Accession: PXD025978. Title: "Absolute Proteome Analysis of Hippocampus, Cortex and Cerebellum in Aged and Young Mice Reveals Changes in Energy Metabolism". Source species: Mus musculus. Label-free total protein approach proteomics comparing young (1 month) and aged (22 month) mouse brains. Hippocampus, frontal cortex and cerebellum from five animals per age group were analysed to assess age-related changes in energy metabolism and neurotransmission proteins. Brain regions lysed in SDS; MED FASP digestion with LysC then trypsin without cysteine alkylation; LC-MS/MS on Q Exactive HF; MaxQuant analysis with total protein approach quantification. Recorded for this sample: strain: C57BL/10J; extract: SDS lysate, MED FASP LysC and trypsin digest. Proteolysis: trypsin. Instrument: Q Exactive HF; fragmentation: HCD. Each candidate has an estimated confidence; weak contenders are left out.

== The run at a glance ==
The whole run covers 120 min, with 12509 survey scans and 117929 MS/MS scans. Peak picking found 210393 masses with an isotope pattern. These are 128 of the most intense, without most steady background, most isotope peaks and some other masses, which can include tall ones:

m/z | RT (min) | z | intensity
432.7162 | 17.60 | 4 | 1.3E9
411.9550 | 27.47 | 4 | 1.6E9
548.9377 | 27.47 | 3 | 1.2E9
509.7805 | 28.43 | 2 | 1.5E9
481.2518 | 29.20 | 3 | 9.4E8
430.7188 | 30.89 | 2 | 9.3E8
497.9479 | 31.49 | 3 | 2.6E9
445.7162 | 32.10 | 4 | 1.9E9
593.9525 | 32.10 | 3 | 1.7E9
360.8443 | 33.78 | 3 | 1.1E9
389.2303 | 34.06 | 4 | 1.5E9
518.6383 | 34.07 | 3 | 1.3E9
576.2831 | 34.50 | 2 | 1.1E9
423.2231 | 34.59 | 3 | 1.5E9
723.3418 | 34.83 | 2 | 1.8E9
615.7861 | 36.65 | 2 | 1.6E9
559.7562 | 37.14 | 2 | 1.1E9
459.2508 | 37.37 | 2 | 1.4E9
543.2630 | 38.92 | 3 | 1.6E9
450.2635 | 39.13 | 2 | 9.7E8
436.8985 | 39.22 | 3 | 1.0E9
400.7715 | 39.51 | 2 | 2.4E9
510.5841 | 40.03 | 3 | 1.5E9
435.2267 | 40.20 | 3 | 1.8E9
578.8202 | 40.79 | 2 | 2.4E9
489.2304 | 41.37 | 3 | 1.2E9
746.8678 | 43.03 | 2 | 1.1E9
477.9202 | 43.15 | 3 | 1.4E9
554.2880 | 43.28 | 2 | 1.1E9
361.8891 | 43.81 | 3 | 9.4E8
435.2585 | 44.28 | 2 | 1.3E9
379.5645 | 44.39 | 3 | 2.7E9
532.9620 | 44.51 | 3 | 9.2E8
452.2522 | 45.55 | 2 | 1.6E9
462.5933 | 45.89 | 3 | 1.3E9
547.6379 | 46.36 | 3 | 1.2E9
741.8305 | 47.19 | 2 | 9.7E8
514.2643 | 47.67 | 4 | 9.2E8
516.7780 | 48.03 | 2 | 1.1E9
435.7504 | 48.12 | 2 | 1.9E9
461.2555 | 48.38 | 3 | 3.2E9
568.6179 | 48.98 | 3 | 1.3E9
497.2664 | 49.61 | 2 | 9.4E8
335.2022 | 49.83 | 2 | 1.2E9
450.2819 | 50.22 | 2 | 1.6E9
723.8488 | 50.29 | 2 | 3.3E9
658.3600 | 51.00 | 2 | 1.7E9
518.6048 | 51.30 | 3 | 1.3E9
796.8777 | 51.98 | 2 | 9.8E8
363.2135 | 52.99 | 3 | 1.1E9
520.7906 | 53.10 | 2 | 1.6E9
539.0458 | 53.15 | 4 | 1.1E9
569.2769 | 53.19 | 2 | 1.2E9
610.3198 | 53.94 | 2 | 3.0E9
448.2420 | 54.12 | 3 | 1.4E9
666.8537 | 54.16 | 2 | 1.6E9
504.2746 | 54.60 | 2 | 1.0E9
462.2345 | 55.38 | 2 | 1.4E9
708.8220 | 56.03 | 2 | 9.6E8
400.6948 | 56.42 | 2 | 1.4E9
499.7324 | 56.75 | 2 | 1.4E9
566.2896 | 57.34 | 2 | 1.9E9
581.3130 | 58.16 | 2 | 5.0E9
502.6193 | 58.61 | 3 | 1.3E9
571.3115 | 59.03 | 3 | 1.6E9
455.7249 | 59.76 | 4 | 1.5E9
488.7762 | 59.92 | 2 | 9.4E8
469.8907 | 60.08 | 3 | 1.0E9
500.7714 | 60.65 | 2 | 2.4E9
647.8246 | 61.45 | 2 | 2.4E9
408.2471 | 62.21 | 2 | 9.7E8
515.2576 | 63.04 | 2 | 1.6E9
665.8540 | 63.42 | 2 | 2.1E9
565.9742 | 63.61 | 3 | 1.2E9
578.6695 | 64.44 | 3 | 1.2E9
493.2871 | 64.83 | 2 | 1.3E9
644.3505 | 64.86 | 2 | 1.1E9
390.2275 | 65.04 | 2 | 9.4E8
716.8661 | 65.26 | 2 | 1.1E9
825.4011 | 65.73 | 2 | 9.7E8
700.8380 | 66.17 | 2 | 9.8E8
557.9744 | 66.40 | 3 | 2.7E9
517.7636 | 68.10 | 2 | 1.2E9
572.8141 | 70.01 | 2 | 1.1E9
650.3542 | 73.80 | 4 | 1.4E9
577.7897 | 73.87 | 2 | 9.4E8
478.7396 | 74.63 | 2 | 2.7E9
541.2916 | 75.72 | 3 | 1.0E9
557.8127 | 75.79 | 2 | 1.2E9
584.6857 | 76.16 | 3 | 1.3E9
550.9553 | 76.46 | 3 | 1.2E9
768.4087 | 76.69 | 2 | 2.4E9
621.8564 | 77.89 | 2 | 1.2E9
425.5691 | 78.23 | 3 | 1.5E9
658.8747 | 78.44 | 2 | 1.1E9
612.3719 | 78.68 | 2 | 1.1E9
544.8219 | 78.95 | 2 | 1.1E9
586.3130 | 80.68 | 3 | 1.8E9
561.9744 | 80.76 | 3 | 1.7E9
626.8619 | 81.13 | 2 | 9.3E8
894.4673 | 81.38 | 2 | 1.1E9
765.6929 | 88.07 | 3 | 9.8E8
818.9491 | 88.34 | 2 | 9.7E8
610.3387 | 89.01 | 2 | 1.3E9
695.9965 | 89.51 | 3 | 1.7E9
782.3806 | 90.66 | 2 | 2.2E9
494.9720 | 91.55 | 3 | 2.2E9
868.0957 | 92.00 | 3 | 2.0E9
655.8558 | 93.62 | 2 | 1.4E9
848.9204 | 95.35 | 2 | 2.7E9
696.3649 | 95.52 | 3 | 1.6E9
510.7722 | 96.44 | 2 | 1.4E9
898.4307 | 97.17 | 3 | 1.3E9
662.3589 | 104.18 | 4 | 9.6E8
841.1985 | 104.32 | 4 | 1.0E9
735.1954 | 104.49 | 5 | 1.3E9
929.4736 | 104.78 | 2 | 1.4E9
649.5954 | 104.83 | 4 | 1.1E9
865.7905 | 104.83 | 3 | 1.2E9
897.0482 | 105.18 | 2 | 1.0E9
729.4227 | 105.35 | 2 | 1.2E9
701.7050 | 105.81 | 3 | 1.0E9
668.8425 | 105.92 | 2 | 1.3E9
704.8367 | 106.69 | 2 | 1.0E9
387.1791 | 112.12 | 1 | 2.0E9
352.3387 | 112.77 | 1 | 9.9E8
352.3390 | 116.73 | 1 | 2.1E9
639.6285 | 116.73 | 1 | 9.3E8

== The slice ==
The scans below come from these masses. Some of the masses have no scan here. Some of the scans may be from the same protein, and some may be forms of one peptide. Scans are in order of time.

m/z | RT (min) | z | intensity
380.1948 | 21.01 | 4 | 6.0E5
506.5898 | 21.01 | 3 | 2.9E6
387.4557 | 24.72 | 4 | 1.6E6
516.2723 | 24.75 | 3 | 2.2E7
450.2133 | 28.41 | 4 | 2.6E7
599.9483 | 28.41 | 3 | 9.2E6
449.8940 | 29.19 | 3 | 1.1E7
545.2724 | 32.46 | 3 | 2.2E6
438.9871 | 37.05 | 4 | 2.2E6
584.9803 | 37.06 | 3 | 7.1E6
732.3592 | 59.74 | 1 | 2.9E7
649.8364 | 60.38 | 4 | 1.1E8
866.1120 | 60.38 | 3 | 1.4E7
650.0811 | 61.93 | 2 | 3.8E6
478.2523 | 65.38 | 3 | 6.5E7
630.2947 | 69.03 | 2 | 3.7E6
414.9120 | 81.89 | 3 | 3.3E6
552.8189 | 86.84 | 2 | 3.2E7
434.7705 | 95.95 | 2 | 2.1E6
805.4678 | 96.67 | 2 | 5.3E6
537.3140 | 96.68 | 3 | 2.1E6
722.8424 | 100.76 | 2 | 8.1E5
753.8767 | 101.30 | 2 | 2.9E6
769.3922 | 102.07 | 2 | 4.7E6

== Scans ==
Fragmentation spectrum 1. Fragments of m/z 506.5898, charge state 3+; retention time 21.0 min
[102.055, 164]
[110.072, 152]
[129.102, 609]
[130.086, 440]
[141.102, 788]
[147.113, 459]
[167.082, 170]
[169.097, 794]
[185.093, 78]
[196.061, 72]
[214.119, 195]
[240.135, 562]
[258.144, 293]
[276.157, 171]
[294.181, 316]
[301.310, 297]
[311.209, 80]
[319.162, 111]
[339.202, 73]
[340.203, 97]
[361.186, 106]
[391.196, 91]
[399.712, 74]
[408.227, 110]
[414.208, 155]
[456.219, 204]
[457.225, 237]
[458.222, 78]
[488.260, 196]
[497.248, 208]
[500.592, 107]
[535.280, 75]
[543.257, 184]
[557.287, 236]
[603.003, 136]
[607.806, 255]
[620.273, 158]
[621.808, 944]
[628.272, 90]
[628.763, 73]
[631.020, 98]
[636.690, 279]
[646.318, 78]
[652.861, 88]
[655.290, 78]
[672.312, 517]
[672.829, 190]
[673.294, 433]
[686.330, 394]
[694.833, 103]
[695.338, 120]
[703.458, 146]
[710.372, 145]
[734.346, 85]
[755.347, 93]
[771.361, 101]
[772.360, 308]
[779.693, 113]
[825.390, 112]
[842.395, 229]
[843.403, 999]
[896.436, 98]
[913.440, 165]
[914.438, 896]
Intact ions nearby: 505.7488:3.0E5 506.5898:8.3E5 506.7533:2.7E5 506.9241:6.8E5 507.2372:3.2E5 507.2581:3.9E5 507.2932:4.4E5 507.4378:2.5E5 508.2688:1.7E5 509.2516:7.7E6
Best hit: ARADEVRDTVEEK
Confidence: 99%
Ion assignments:
  621.808 b(11)²⁺
  129.102 y(1)-H2O
  147.113 y(1)
  130.086 y(1)-NH3
  686.330 b(12)²⁺
  258.144 y(2)-H2O
  457.225 b(8)²⁺
  557.287 b(10)²⁺
  488.260 y(8)²⁺
  543.257 b(5)
  276.157 y(2)
  913.440 b(8)
  102.055 Imm-E
  414.208 b(4)
  500.592 precursor-H2O³⁺
  896.436 b(8)-NH3
  391.196 b(7)-NH3²⁺
  399.712 b(7)²⁺

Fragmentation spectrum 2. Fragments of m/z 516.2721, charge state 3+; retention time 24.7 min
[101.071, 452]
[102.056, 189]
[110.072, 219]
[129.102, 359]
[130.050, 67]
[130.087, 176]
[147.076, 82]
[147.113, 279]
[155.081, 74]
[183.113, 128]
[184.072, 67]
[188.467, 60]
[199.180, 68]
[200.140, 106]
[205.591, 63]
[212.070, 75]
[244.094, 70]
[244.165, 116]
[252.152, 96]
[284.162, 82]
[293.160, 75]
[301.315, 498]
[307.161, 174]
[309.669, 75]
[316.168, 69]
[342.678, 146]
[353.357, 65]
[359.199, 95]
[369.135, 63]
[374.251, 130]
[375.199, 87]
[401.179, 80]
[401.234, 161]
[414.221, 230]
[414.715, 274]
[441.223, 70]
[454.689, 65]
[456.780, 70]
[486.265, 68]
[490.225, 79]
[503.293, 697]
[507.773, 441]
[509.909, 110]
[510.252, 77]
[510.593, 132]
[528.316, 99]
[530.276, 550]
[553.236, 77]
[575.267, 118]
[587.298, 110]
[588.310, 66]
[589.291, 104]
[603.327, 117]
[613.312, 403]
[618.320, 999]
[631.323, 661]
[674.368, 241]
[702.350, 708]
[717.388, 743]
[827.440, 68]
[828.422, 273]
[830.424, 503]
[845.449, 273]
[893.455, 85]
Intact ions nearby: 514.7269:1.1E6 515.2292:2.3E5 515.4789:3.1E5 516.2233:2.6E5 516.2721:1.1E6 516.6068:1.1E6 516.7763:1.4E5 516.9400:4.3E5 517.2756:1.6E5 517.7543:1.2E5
Best hit: RMIETAQVDERAK
Confidence: 99%
Ion assignments:
  618.320 y(5)
  717.388 y(6)
  503.293 y(4)
  631.323 b(5)
  530.276 b(4)
  830.424 b(7)
  101.071 Imm-Q
  613.312 b(5)-H2O
  129.102 y(1)-H2O
  147.113 y(1)
  414.715 y(7)-NH3²⁺
  845.449 y(7)
  828.422 y(7)-NH3
  414.221 y(7)-H2O²⁺
  102.056 Imm-E
  130.087 y(1)-NH3
  307.161 b(5)-H2O²⁺
  401.234 b(3)
  342.678 b(6)-H2O²⁺
  510.593 precursor-NH3³⁺
  374.251 y(3)
  603.327 a(5)
  200.140 y(2)-H2O
  252.152 y(4)²⁺
  359.199 y(6)²⁺
  401.179 internal-DER
  316.168 b(5)²⁺
  827.440 y(7)-H2O
  486.265 y(4)-NH3

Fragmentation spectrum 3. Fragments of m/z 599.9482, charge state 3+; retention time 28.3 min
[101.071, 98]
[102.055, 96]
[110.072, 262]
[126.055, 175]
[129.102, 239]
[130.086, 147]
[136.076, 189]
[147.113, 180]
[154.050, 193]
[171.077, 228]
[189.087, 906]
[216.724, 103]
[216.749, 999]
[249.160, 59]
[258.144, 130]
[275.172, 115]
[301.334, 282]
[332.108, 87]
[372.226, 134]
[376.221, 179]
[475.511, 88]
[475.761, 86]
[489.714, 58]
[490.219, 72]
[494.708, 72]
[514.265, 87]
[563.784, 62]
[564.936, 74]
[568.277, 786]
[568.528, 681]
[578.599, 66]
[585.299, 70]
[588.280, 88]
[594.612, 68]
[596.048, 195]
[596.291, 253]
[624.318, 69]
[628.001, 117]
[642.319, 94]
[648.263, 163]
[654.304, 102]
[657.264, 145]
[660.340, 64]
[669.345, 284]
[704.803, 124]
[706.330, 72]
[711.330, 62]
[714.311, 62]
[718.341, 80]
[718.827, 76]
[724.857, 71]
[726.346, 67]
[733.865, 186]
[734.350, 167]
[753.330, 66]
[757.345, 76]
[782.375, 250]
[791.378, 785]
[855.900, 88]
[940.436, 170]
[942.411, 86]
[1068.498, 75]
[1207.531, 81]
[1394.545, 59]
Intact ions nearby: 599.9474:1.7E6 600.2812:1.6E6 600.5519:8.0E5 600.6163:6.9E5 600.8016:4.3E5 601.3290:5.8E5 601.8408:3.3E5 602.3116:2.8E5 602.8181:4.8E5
Best hit: SEDELRPDVDEHTQK
Confidence: 99%
Ion assignments:
  189.087 a(2)
  791.378 y(13)²⁺
  669.345 y(11)²⁺
  110.072 Imm-H
  782.375 y(13)-H2O²⁺
  129.102 y(1)-H2O
  733.865 y(12)²⁺
  147.113 y(1)
  376.221 y(3)
  130.086 y(1)-NH3
  258.144 y(2)-NH3
  275.172 y(2)
  101.071 Imm-Q
  102.055 Imm-E
  642.319 y(5)
  855.900 y(14)²⁺
  514.265 internal-DELR
  332.108 b(3)
  942.411 b(8)
  757.345 y(6)
  1068.498 y(9)
  724.857 y(12)-H2O²⁺
  753.330 b(13)-H2O²⁺
  660.340 y(11)-H2O²⁺

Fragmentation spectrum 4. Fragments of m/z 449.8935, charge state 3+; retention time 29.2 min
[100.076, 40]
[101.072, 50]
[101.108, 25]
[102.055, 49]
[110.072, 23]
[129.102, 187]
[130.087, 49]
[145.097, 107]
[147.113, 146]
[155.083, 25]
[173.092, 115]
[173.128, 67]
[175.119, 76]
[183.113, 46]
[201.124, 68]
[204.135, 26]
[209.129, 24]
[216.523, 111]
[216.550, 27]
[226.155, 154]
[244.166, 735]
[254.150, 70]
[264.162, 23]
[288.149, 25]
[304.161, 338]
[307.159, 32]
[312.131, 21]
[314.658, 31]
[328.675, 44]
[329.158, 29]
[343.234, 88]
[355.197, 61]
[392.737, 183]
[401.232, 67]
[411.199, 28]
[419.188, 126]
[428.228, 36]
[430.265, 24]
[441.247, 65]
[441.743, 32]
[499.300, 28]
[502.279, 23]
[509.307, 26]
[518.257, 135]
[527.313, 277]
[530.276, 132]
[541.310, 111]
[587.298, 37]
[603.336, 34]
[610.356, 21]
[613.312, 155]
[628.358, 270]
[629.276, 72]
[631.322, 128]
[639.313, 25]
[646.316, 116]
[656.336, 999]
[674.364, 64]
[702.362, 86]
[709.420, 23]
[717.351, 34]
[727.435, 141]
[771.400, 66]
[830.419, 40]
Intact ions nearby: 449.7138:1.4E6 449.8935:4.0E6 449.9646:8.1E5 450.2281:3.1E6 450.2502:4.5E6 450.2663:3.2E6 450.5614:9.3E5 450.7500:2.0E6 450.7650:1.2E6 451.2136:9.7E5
Against scan 2, the neutral mass is about 199.14 Da lighter. Recurring here: that scan's b(3), b(4), b(5) and b(7). Moved by the same mass: scan 2's y(3) to 175.119 (y(1) here), y(4) to 304.161 (y(2) here), y(5) to 419.188 (y(3) here), y(6) to 518.257 (y(4) here), y(7) to 646.316 (y(5) here).
Best hit: RMIETAQVDER
Confidence: 99%
Ion assignments:
  304.161 y(2)
  613.312 b(5)-H2O
  518.257 y(4)
  530.276 b(4)
  631.322 b(5)
  419.188 y(3)
  646.316 y(5)
  702.362 b(6)
  175.119 y(1)
  401.232 b(3)
  674.364 a(6)
  101.072 Imm-Q
  102.055 Imm-E
  830.419 b(7)
  717.351 y(6)
  307.159 b(5)-H2O²⁺
  314.658 y(5)-H2O²⁺
  288.149 b(2)
  502.279 a(4)

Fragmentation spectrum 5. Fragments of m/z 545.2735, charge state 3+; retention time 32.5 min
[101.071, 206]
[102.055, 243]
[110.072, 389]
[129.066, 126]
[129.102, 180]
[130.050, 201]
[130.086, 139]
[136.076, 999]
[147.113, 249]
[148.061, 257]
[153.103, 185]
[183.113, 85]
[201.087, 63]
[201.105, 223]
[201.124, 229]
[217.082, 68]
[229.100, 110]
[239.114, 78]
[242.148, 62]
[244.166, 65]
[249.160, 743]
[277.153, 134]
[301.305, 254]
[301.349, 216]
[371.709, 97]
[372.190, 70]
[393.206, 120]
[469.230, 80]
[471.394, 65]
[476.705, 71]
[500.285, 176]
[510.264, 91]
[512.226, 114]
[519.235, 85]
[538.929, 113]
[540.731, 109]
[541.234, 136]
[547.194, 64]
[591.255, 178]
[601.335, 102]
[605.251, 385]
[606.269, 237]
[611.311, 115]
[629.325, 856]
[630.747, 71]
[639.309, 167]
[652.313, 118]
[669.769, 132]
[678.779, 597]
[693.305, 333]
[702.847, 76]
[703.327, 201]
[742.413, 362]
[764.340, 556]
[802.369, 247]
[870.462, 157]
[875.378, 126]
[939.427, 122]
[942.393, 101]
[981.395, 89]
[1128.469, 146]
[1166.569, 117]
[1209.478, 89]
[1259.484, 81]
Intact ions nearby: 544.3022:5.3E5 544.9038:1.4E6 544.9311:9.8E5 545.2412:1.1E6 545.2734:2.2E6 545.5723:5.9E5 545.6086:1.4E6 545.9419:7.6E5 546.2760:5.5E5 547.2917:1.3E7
Best hit: ERTLELQASSEQDK
Confidence: 99%
Ion assignments:
  629.325 b(5)
  764.340 y(7)
  742.413 b(6)
  693.305 y(6)
  147.113 y(1)
  102.055 a(1)
  606.269 y(5)
  101.071 Imm-Q
  129.102 y(1)-H2O
  500.285 b(4)
  870.462 b(7)
  130.086 y(1)-NH3
  875.378 y(8)-NH3
  611.311 b(5)-H2O
  371.709 b(6)²⁺
  519.235 y(4)
  372.190 y(3)-H2O

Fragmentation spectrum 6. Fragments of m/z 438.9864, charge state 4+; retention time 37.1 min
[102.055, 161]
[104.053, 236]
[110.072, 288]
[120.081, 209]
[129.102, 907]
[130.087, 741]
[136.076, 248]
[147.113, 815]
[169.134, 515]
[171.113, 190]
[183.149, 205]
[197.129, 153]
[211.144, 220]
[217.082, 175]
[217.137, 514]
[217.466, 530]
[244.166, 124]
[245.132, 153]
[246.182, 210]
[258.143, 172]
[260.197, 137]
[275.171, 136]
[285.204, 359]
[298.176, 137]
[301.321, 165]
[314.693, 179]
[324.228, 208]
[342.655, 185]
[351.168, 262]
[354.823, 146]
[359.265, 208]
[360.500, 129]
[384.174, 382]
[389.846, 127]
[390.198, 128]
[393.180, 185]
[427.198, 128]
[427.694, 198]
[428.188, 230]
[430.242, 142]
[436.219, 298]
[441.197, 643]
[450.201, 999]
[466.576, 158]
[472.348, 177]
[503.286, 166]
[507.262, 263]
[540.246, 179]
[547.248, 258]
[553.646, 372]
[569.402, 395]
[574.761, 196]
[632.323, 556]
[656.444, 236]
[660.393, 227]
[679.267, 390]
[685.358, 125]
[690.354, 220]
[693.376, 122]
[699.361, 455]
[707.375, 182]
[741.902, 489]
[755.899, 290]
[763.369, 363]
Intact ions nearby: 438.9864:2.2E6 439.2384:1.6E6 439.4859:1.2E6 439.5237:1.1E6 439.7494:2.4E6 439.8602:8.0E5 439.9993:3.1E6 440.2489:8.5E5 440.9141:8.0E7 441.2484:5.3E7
Best hit: RTSSDHTNPTSPLLVK
Confidence: 99%
Ion assignments:
  450.201 b(8)²⁺
  129.102 y(1)-H2O
  147.113 y(1)
  130.087 y(1)-NH3
  441.197 b(8)-H2O²⁺
  569.402 y(5)
  384.174 b(7)-H2O²⁺
  285.204 y(5)²⁺
  110.072 Imm-H
  547.248 b(5)
  246.182 y(2)
  324.228 internal-PLL
  359.265 y(3)
  342.655 b(6)²⁺
  393.180 b(7)²⁺
  540.246 b(10)-H2O²⁺
  472.348 y(4)
  298.176 internal-SPL

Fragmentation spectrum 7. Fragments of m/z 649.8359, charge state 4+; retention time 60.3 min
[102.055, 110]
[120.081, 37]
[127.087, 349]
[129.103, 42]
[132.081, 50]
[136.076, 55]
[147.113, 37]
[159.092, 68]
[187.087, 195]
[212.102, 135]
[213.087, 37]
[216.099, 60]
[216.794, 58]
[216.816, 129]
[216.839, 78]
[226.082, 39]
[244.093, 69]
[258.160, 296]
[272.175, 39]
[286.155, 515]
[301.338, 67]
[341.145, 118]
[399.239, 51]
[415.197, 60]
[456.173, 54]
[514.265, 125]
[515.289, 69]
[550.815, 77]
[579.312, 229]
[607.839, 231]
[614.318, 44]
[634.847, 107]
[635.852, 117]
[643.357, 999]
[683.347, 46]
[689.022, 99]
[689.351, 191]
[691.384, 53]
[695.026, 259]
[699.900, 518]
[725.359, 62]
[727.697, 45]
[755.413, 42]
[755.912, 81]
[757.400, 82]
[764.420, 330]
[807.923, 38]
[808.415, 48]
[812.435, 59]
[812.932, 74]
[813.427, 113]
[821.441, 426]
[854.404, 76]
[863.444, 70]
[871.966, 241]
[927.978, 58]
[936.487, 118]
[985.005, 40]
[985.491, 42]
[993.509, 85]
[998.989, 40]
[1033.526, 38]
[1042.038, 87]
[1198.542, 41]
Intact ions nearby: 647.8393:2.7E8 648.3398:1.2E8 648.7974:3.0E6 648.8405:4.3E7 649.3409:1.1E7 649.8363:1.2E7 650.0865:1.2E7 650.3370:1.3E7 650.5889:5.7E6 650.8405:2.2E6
Best hit: VWLDPNETNEIANANSRQQIRK
Confidence: 99%
Ion assignments:
  643.357 y(11)²⁺
  699.900 y(12)²⁺
  286.155 b(2)
  821.441 y(14)²⁺
  764.420 y(13)²⁺
  258.160 a(2)
  695.026 y(18)³⁺
  871.966 y(15)²⁺
  607.839 y(10)²⁺
  212.102 internal-PN
  514.265 b(4)
  936.487 y(16)²⁺
  341.145 internal-PNE
  813.427 y(14)-NH3²⁺+i
  102.055 Imm-E
  634.847 y(11)-NH3²⁺
  1042.038 y(18)²⁺
  993.509 y(17)²⁺
  755.912 y(13)-NH3²⁺
  550.815 y(9)²⁺
  854.404 b(7)
  812.932 y(14)-NH3²⁺
  863.444 y(15)-NH3²⁺
  244.093 internal-NE
  159.092 Imm-W
  725.359 b(6)
  216.099 internal-TN
  415.197 internal-WLD
  812.435 y(14)-H2O²⁺
  927.978 y(16)-NH3²⁺
  456.173 internal-DPNE
  691.384 y(12)-NH3²⁺
  399.239 b(3)
  755.413 y(13)-H2O²⁺
  129.103 y(1)-H2O
  1198.542 b(10)
  985.005 y(17)-NH3²⁺
  226.082 internal-NE-H2O
  1033.526 y(18)-NH3²⁺
  213.087 internal-DP
  147.113 y(1)

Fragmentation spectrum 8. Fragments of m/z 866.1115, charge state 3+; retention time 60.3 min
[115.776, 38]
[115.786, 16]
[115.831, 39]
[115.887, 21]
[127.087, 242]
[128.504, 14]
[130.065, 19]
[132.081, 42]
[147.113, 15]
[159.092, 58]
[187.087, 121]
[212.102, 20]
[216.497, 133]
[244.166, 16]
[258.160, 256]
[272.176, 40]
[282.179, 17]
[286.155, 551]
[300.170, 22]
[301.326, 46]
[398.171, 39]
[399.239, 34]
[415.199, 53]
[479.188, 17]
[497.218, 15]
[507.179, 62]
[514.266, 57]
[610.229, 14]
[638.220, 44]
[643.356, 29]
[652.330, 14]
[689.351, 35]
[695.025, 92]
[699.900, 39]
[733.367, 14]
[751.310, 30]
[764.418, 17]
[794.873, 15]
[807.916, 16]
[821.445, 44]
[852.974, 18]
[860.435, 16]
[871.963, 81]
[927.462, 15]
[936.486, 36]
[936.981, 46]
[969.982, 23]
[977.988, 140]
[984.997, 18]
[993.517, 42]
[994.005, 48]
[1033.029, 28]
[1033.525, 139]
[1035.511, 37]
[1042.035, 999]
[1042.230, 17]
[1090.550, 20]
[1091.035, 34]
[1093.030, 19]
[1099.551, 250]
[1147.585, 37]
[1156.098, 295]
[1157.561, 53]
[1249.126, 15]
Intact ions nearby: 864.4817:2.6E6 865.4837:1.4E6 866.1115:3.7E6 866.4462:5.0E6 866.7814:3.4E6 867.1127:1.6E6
The same neutral mass as scan 7, at another charge and at about the same time. Shared peaks include that scan's y(11)²⁺, y(12)²⁺, y(13)²⁺, y(14)²⁺, y(15)²⁺, y(16)²⁺, y(17)²⁺ and y(18)²⁺.
Best hit: VWLDPNETNEIANANSRQQIRK
Confidence: 99%
Ion assignments:
  1042.035 y(18)²⁺
  286.155 b(2)
  1156.098 y(20)²⁺
  258.160 a(2)
  1099.551 y(19)²⁺
  1033.525 y(18)-NH3²⁺
  871.963 y(15)²⁺
  159.092 Imm-W
  514.266 b(4)
  415.199 internal-WLD
  936.981 y(16)²⁺+i
  821.445 y(14)²⁺
  993.517 y(17)²⁺
  272.176 internal-WL-CO
  699.900 y(12)²⁺
  1147.585 y(20)-NH3²⁺
  936.486 y(16)²⁺
  399.239 b(3)
  643.356 y(11)²⁺
  1033.029 y(18)-H2O²⁺
  300.170 internal-WL
  1090.550 y(19)-H2O²⁺
  212.102 internal-PN
  984.997 y(17)-NH3²⁺
  764.418 y(13)²⁺
  860.435 precursor-NH3³⁺
  1249.126 y(21)²⁺
  147.113 y(1)
  733.367 y(19)³⁺

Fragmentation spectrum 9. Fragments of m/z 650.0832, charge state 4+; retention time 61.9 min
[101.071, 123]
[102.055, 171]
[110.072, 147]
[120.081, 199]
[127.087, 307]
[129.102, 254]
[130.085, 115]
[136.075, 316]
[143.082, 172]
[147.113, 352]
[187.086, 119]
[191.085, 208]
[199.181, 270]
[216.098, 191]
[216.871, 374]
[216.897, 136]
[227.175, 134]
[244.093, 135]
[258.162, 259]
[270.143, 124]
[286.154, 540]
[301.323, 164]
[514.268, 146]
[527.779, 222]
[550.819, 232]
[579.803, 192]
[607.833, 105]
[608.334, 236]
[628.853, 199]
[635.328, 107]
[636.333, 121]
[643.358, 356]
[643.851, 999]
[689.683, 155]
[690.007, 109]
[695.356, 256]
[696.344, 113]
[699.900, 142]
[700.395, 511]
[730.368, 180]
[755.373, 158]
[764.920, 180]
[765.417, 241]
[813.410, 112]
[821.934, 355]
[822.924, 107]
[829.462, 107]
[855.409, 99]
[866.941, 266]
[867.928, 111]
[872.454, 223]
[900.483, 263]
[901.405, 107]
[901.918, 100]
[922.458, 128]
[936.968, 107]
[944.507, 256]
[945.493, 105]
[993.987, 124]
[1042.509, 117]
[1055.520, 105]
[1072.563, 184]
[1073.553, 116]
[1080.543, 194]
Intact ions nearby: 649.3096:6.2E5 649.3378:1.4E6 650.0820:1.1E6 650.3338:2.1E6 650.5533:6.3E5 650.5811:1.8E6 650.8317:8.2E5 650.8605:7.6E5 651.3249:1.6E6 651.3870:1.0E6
Against scan 7, the neutral mass is about 0.99 Da heavier. Recurring here: scan 7's b(2), b(4), y(1) and y(9)²⁺. Moved by the same mass, divided by the ion's charge: that scan's y(10)²⁺ to 608.334, y(11)²⁺ to 643.851, y(12)²⁺ to 700.395, y(13)²⁺ to 764.920, y(14)²⁺ to 821.934.
Best hit: VWLDPNETNEIAN(+0.98)ANSRQQIRK
Confidence: 90%
Ion assignments:
  643.851 y(11)²⁺
  286.154 b(2)
  700.395 y(12)²⁺
  821.934 y(14)²⁺
  147.113 y(1)
  258.162 a(2)
  695.356 y(18)³⁺
  129.102 y(1)-H2O
  765.417 y(13)²⁺+i
  608.334 y(10)²⁺
  550.819 y(9)²⁺
  872.454 y(15)²⁺
  764.920 y(13)²⁺
  102.055 Imm-E
  514.268 b(4)
  993.987 y(17)²⁺
  101.071 Imm-Q
  1042.509 y(18)²⁺
  130.085 y(1)-NH3
  813.410 y(14)-NH3²⁺
  635.328 y(11)-NH3²⁺
  936.968 y(16)²⁺

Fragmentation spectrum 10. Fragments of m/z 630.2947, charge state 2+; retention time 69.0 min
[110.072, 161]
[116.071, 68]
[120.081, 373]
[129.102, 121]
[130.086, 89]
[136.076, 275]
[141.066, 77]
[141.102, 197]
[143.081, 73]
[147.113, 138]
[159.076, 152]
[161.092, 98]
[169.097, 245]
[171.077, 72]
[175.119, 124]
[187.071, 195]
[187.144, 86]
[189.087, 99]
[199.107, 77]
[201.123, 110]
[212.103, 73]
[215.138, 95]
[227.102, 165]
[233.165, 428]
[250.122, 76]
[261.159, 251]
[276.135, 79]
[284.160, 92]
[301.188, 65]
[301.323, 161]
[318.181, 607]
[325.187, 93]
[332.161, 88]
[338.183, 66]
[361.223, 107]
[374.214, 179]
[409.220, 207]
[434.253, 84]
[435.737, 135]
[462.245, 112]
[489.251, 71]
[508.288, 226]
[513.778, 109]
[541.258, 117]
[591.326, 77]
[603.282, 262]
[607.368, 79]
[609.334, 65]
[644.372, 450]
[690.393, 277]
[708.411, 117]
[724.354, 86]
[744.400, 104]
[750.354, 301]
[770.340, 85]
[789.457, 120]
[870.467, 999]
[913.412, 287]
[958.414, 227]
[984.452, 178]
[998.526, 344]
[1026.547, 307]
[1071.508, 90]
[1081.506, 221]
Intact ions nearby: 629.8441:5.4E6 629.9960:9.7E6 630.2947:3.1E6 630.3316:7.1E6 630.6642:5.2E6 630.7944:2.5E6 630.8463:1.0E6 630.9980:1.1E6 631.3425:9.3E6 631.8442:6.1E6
Best hit: STLSTYLEDCK
Confidence: 90%
Ion assignments:
  136.076 Imm-Y
  958.414 y(8)
  147.113 y(1)
  129.102 y(1)-H2O
  189.087 b(2)
  161.092 a(2)
  284.160 b(3)-H2O
  1071.508 y(9)
  130.086 y(1)-NH3
  770.340 y(6)
  250.122 y(2)
  171.077 b(2)-H2O
Likely co-fragmented peptide: LFGAPEPSTIAR/2 at m/z 629.84, with y(1) 175.119, b(2) 261.159, b(3) 318.181, y(6) 644.372, y(8) 870.467, y(10) 998.526

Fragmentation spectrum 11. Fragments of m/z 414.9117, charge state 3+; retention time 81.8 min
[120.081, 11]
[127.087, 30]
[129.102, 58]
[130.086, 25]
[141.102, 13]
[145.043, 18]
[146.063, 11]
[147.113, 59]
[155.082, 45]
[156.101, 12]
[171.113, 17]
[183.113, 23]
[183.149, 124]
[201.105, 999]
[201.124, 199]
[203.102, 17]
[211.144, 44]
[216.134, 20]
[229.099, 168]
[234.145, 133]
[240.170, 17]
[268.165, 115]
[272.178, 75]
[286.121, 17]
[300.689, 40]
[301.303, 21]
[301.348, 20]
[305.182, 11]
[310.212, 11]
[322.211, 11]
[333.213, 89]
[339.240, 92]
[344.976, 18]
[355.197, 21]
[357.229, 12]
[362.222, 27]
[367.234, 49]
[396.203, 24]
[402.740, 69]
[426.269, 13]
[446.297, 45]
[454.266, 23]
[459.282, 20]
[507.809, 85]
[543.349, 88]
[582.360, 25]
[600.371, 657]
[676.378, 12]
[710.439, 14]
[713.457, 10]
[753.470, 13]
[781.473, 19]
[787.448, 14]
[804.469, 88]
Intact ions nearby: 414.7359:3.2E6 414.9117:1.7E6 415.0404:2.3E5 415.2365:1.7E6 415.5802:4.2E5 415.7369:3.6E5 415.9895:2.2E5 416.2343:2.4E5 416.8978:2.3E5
Best hit: DLPLPRFVASK
Confidence: 99%
Ion assignments:
  201.124 a(2)
  234.145 y(2)
  804.469 y(7)
  507.809 y(9)²⁺
  402.740 y(7)²⁺
  147.113 y(1)
  129.102 y(1)-H2O
  130.086 y(1)-NH3
  216.134 y(2)-H2O
  459.282 y(8)²⁺
  787.448 y(7)-NH3
  120.081 Imm-F
  305.182 y(3)

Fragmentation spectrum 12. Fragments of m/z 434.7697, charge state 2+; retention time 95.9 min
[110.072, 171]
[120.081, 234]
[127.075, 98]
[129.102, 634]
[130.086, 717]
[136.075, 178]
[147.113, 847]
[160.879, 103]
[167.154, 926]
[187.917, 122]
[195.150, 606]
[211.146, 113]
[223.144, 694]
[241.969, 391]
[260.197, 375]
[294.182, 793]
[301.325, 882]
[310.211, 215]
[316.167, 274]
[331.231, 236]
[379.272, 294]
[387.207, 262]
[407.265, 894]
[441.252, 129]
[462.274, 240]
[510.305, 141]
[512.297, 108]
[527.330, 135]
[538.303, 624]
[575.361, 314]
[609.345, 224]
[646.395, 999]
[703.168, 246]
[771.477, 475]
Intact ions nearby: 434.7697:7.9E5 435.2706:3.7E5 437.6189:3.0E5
Best hit: unassigned

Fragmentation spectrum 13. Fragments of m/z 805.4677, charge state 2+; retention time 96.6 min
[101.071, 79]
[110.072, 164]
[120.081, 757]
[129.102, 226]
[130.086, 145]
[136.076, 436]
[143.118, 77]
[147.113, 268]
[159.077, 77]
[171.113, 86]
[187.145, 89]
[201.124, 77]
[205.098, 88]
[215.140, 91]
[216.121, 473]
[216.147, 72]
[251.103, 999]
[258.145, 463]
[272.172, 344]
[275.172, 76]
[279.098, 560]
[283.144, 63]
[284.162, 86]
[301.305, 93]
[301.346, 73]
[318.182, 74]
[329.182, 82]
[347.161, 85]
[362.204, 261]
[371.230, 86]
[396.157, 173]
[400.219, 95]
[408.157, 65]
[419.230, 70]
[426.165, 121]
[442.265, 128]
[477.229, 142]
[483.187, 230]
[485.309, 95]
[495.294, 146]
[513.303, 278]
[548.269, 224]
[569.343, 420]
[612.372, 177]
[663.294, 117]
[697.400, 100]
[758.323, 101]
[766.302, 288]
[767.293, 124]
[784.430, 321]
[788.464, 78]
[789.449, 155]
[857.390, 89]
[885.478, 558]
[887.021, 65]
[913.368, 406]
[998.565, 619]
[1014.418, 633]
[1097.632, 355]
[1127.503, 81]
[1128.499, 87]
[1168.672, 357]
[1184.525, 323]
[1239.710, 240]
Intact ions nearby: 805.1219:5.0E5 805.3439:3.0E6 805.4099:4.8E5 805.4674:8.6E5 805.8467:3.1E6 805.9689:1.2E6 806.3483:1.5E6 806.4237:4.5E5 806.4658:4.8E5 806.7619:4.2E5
Best hit: TGVLAAVLTSQPSIPR
Confidence: 99%
Ion assignments:
  998.565 y(9)
  885.478 y(8)
  258.145 b(3)
  569.343 y(5)
  1168.672 y(11)
  1097.632 y(10)
  272.172 y(2)
  784.430 y(7)
  513.303 b(6)
  1239.710 y(12)
  612.372 b(7)
  495.294 b(6)-H2O
  442.265 b(5)
  697.400 y(6)
  485.309 a(6)
  371.230 b(4)
  101.071 Imm-Q
  159.077 b(2)
Likely co-fragmented peptide: DYFGLTFCDADSQK/2 at m/z 805.35, with y(1) 147.113, y(2) 275.172, b(2) 279.098, y(3) 362.204, b(3) 426.165, y(4) 477.229, b(4) 483.187, y(5) 548.269, y(6) 663.294, y(7) 766.302, y(8) 913.368, y(9) 1014.418, y(10) 1127.503, y(11) 1184.525

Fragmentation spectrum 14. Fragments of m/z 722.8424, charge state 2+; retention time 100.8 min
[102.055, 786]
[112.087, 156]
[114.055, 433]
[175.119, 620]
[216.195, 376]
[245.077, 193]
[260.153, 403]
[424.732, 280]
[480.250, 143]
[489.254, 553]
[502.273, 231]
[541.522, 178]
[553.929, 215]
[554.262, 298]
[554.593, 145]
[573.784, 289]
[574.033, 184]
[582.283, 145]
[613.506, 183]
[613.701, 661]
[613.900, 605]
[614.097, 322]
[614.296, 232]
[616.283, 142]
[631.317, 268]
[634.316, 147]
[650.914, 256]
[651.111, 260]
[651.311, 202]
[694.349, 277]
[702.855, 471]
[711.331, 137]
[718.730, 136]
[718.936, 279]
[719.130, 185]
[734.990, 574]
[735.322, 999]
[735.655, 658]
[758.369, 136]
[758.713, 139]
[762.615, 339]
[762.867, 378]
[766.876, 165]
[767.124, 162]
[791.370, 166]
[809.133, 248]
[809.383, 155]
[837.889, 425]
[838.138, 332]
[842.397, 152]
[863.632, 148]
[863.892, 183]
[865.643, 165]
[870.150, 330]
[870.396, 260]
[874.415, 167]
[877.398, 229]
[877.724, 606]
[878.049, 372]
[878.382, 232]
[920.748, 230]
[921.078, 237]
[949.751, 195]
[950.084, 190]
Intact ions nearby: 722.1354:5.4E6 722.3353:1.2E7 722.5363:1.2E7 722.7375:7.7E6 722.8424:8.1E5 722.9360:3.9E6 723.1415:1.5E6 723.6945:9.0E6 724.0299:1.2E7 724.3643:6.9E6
Best hit: unidentified

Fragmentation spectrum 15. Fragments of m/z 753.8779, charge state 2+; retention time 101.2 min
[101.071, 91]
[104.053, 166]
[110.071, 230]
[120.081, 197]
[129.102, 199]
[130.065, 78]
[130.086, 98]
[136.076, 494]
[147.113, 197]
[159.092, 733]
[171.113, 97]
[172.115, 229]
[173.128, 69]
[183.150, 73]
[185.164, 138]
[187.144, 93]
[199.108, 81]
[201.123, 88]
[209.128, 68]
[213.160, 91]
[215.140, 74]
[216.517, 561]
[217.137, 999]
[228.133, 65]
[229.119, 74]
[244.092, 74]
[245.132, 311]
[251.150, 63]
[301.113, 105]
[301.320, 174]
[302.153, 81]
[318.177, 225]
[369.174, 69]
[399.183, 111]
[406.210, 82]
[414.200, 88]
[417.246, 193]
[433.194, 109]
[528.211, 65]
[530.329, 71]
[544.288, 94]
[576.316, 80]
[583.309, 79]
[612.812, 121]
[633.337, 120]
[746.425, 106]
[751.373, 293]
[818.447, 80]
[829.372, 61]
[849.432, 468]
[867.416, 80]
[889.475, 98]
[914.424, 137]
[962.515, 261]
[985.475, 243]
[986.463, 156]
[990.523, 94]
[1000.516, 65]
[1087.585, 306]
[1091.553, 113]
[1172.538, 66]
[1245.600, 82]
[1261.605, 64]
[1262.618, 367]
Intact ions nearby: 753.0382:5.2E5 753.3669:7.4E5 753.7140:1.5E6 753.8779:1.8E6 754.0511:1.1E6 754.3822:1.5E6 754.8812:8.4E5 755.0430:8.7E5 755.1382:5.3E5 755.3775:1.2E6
Best hit: MLGNEICLCIVGNK
Confidence: 99%
Ion assignments:
  217.137 a(2)
  849.432 y(8)
  1262.618 y(12)
  245.132 b(2)
  962.515 y(9)
  318.177 y(3)
  129.102 y(1)-H2O
  147.113 y(1)
  417.246 y(4)
  104.053 Imm-M
  633.337 y(6)
  1091.553 y(10)
  433.194 internal-ICLC
  746.425 y(7)
  301.113 internal-GNE
  130.086 y(1)-NH3
  414.200 internal-LGNE
  1245.600 y(12)-NH3
  302.153 b(3)
  530.329 y(5)
  528.211 b(5)-NH3
Likely co-fragmented peptide: HLLGDTNYAWPTAEIAVMGAK/3 at m/z 753.38, with b(2) 251.150, y(4) 406.210, y(6) 576.316, b(7) 751.373, y(8) 818.447, y(9) 889.475, b(9) 985.475, y(10) 990.523, y(11) 1087.585

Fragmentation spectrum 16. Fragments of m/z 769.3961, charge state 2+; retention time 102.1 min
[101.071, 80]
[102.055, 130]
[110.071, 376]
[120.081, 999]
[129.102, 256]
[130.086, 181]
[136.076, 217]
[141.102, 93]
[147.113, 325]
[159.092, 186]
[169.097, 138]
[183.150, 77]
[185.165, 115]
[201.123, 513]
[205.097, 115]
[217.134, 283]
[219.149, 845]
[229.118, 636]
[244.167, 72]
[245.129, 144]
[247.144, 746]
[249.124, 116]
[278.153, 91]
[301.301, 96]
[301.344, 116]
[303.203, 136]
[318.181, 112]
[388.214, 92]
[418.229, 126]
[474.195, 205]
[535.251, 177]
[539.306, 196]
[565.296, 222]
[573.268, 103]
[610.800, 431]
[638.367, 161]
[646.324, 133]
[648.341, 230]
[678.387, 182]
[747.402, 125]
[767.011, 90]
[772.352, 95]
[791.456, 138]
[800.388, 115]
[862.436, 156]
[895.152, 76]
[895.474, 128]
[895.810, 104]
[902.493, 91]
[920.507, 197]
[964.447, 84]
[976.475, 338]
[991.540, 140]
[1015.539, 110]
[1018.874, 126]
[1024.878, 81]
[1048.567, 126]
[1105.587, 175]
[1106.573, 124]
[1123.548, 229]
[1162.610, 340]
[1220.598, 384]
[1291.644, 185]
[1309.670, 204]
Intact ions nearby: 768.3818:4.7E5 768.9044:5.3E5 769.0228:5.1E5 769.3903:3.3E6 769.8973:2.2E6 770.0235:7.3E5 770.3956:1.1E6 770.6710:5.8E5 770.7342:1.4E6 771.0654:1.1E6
Best hit: FVAPFNDVIEQMK
Confidence: 90%
Ion assignments:
  120.081 Imm-F
  219.149 a(2)
  247.144 b(2)
  610.800 y(10)²⁺
  1220.598 y(10)
  976.475 y(8)
  147.113 y(1)
  217.134 internal-PF-CO
  129.102 y(1)-H2O
  648.341 y(5)
  1123.548 y(9)
  474.195 internal-PFND
  1291.644 y(11)
  130.086 y(1)-NH3
  535.251 y(4)
  862.436 y(7)
  245.129 internal-PF
  169.097 internal-AP
  646.324 y(11)²⁺
  102.055 Imm-E
  747.402 y(6)
  318.181 b(3)
  573.268 internal-PFNDV
  141.102 internal-AP-CO
  278.153 y(2)
  101.071 Imm-Q
Likely co-fragmented peptide: VEFGGGAELLFDGVK/2 at m/z 769.40, with b(2) 229.118, y(3) 303.203, y(4) 418.229, y(5) 565.296, y(8) 920.507, y(9) 991.540, y(10) 1048.567, y(11) 1105.587, y(12) 1162.610, y(13) 1309.670

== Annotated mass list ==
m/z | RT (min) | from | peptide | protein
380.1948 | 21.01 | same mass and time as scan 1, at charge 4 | ARADEVRDTVEEK | Brap
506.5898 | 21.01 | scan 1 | ARADEVRDTVEEK | Brap
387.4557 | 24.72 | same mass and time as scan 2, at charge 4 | RMIETAQVDERAK | Rab21
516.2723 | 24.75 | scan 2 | RMIETAQVDERAK | Rab21
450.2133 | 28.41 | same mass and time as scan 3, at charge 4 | SEDELRPDVDEHTQK | Reps1
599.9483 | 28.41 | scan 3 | SEDELRPDVDEHTQK | Reps1
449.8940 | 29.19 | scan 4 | RMIETAQVDER | Rab21
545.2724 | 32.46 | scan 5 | ERTLELQASSEQDK | Fgd4
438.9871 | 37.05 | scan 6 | RTSSDHTNPTSPLLVK | Reps1
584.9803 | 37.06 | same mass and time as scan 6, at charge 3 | RTSSDHTNPTSPLLVK | Reps1
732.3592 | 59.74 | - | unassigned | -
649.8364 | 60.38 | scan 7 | VWLDPNETNEIANANSRQQIRK | Rpl19
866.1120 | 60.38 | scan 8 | VWLDPNETNEIANANSRQQIRK | Rpl19
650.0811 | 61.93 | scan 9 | VWLDPNETNEIAN(+0.98)ANSRQQIRK | Rpl19
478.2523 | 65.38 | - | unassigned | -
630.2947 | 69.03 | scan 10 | STLSTYLEDCK | Commd3
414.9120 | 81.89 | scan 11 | DLPLPRFVASK | Reps1
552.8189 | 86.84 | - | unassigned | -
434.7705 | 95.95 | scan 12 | unassigned | -
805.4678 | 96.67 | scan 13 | TGVLAAVLTSQPSIPR | Reps1
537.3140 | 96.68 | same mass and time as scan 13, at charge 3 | TGVLAAVLTSQPSIPR | Reps1
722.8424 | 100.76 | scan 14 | unassigned | -
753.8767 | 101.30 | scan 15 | MLGNEICLCIVGNK | Rab21
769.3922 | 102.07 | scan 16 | FVAPFNDVIEQMK | Brap

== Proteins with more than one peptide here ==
- Scans 1 and 16: 2 peptides of BRCA1-associated protein (Brap, Q99MP8). These scans cover residues 79-91 and 179-191 of its 591 residues.
- Scans 2, 4 and 15: 3 peptides of Ras-related protein Rab-21 (Rab21, P35282). These scans cover residues 118-131 and 177-189 of its 222 residues.
- Scans 3, 6, 11 and 13: 4 peptides of RalBP1-associated Eps domain-containing protein 1 (Reps1, O54916). These scans cover residues 95-105, 472-487 and 708-738 of its 795 residues.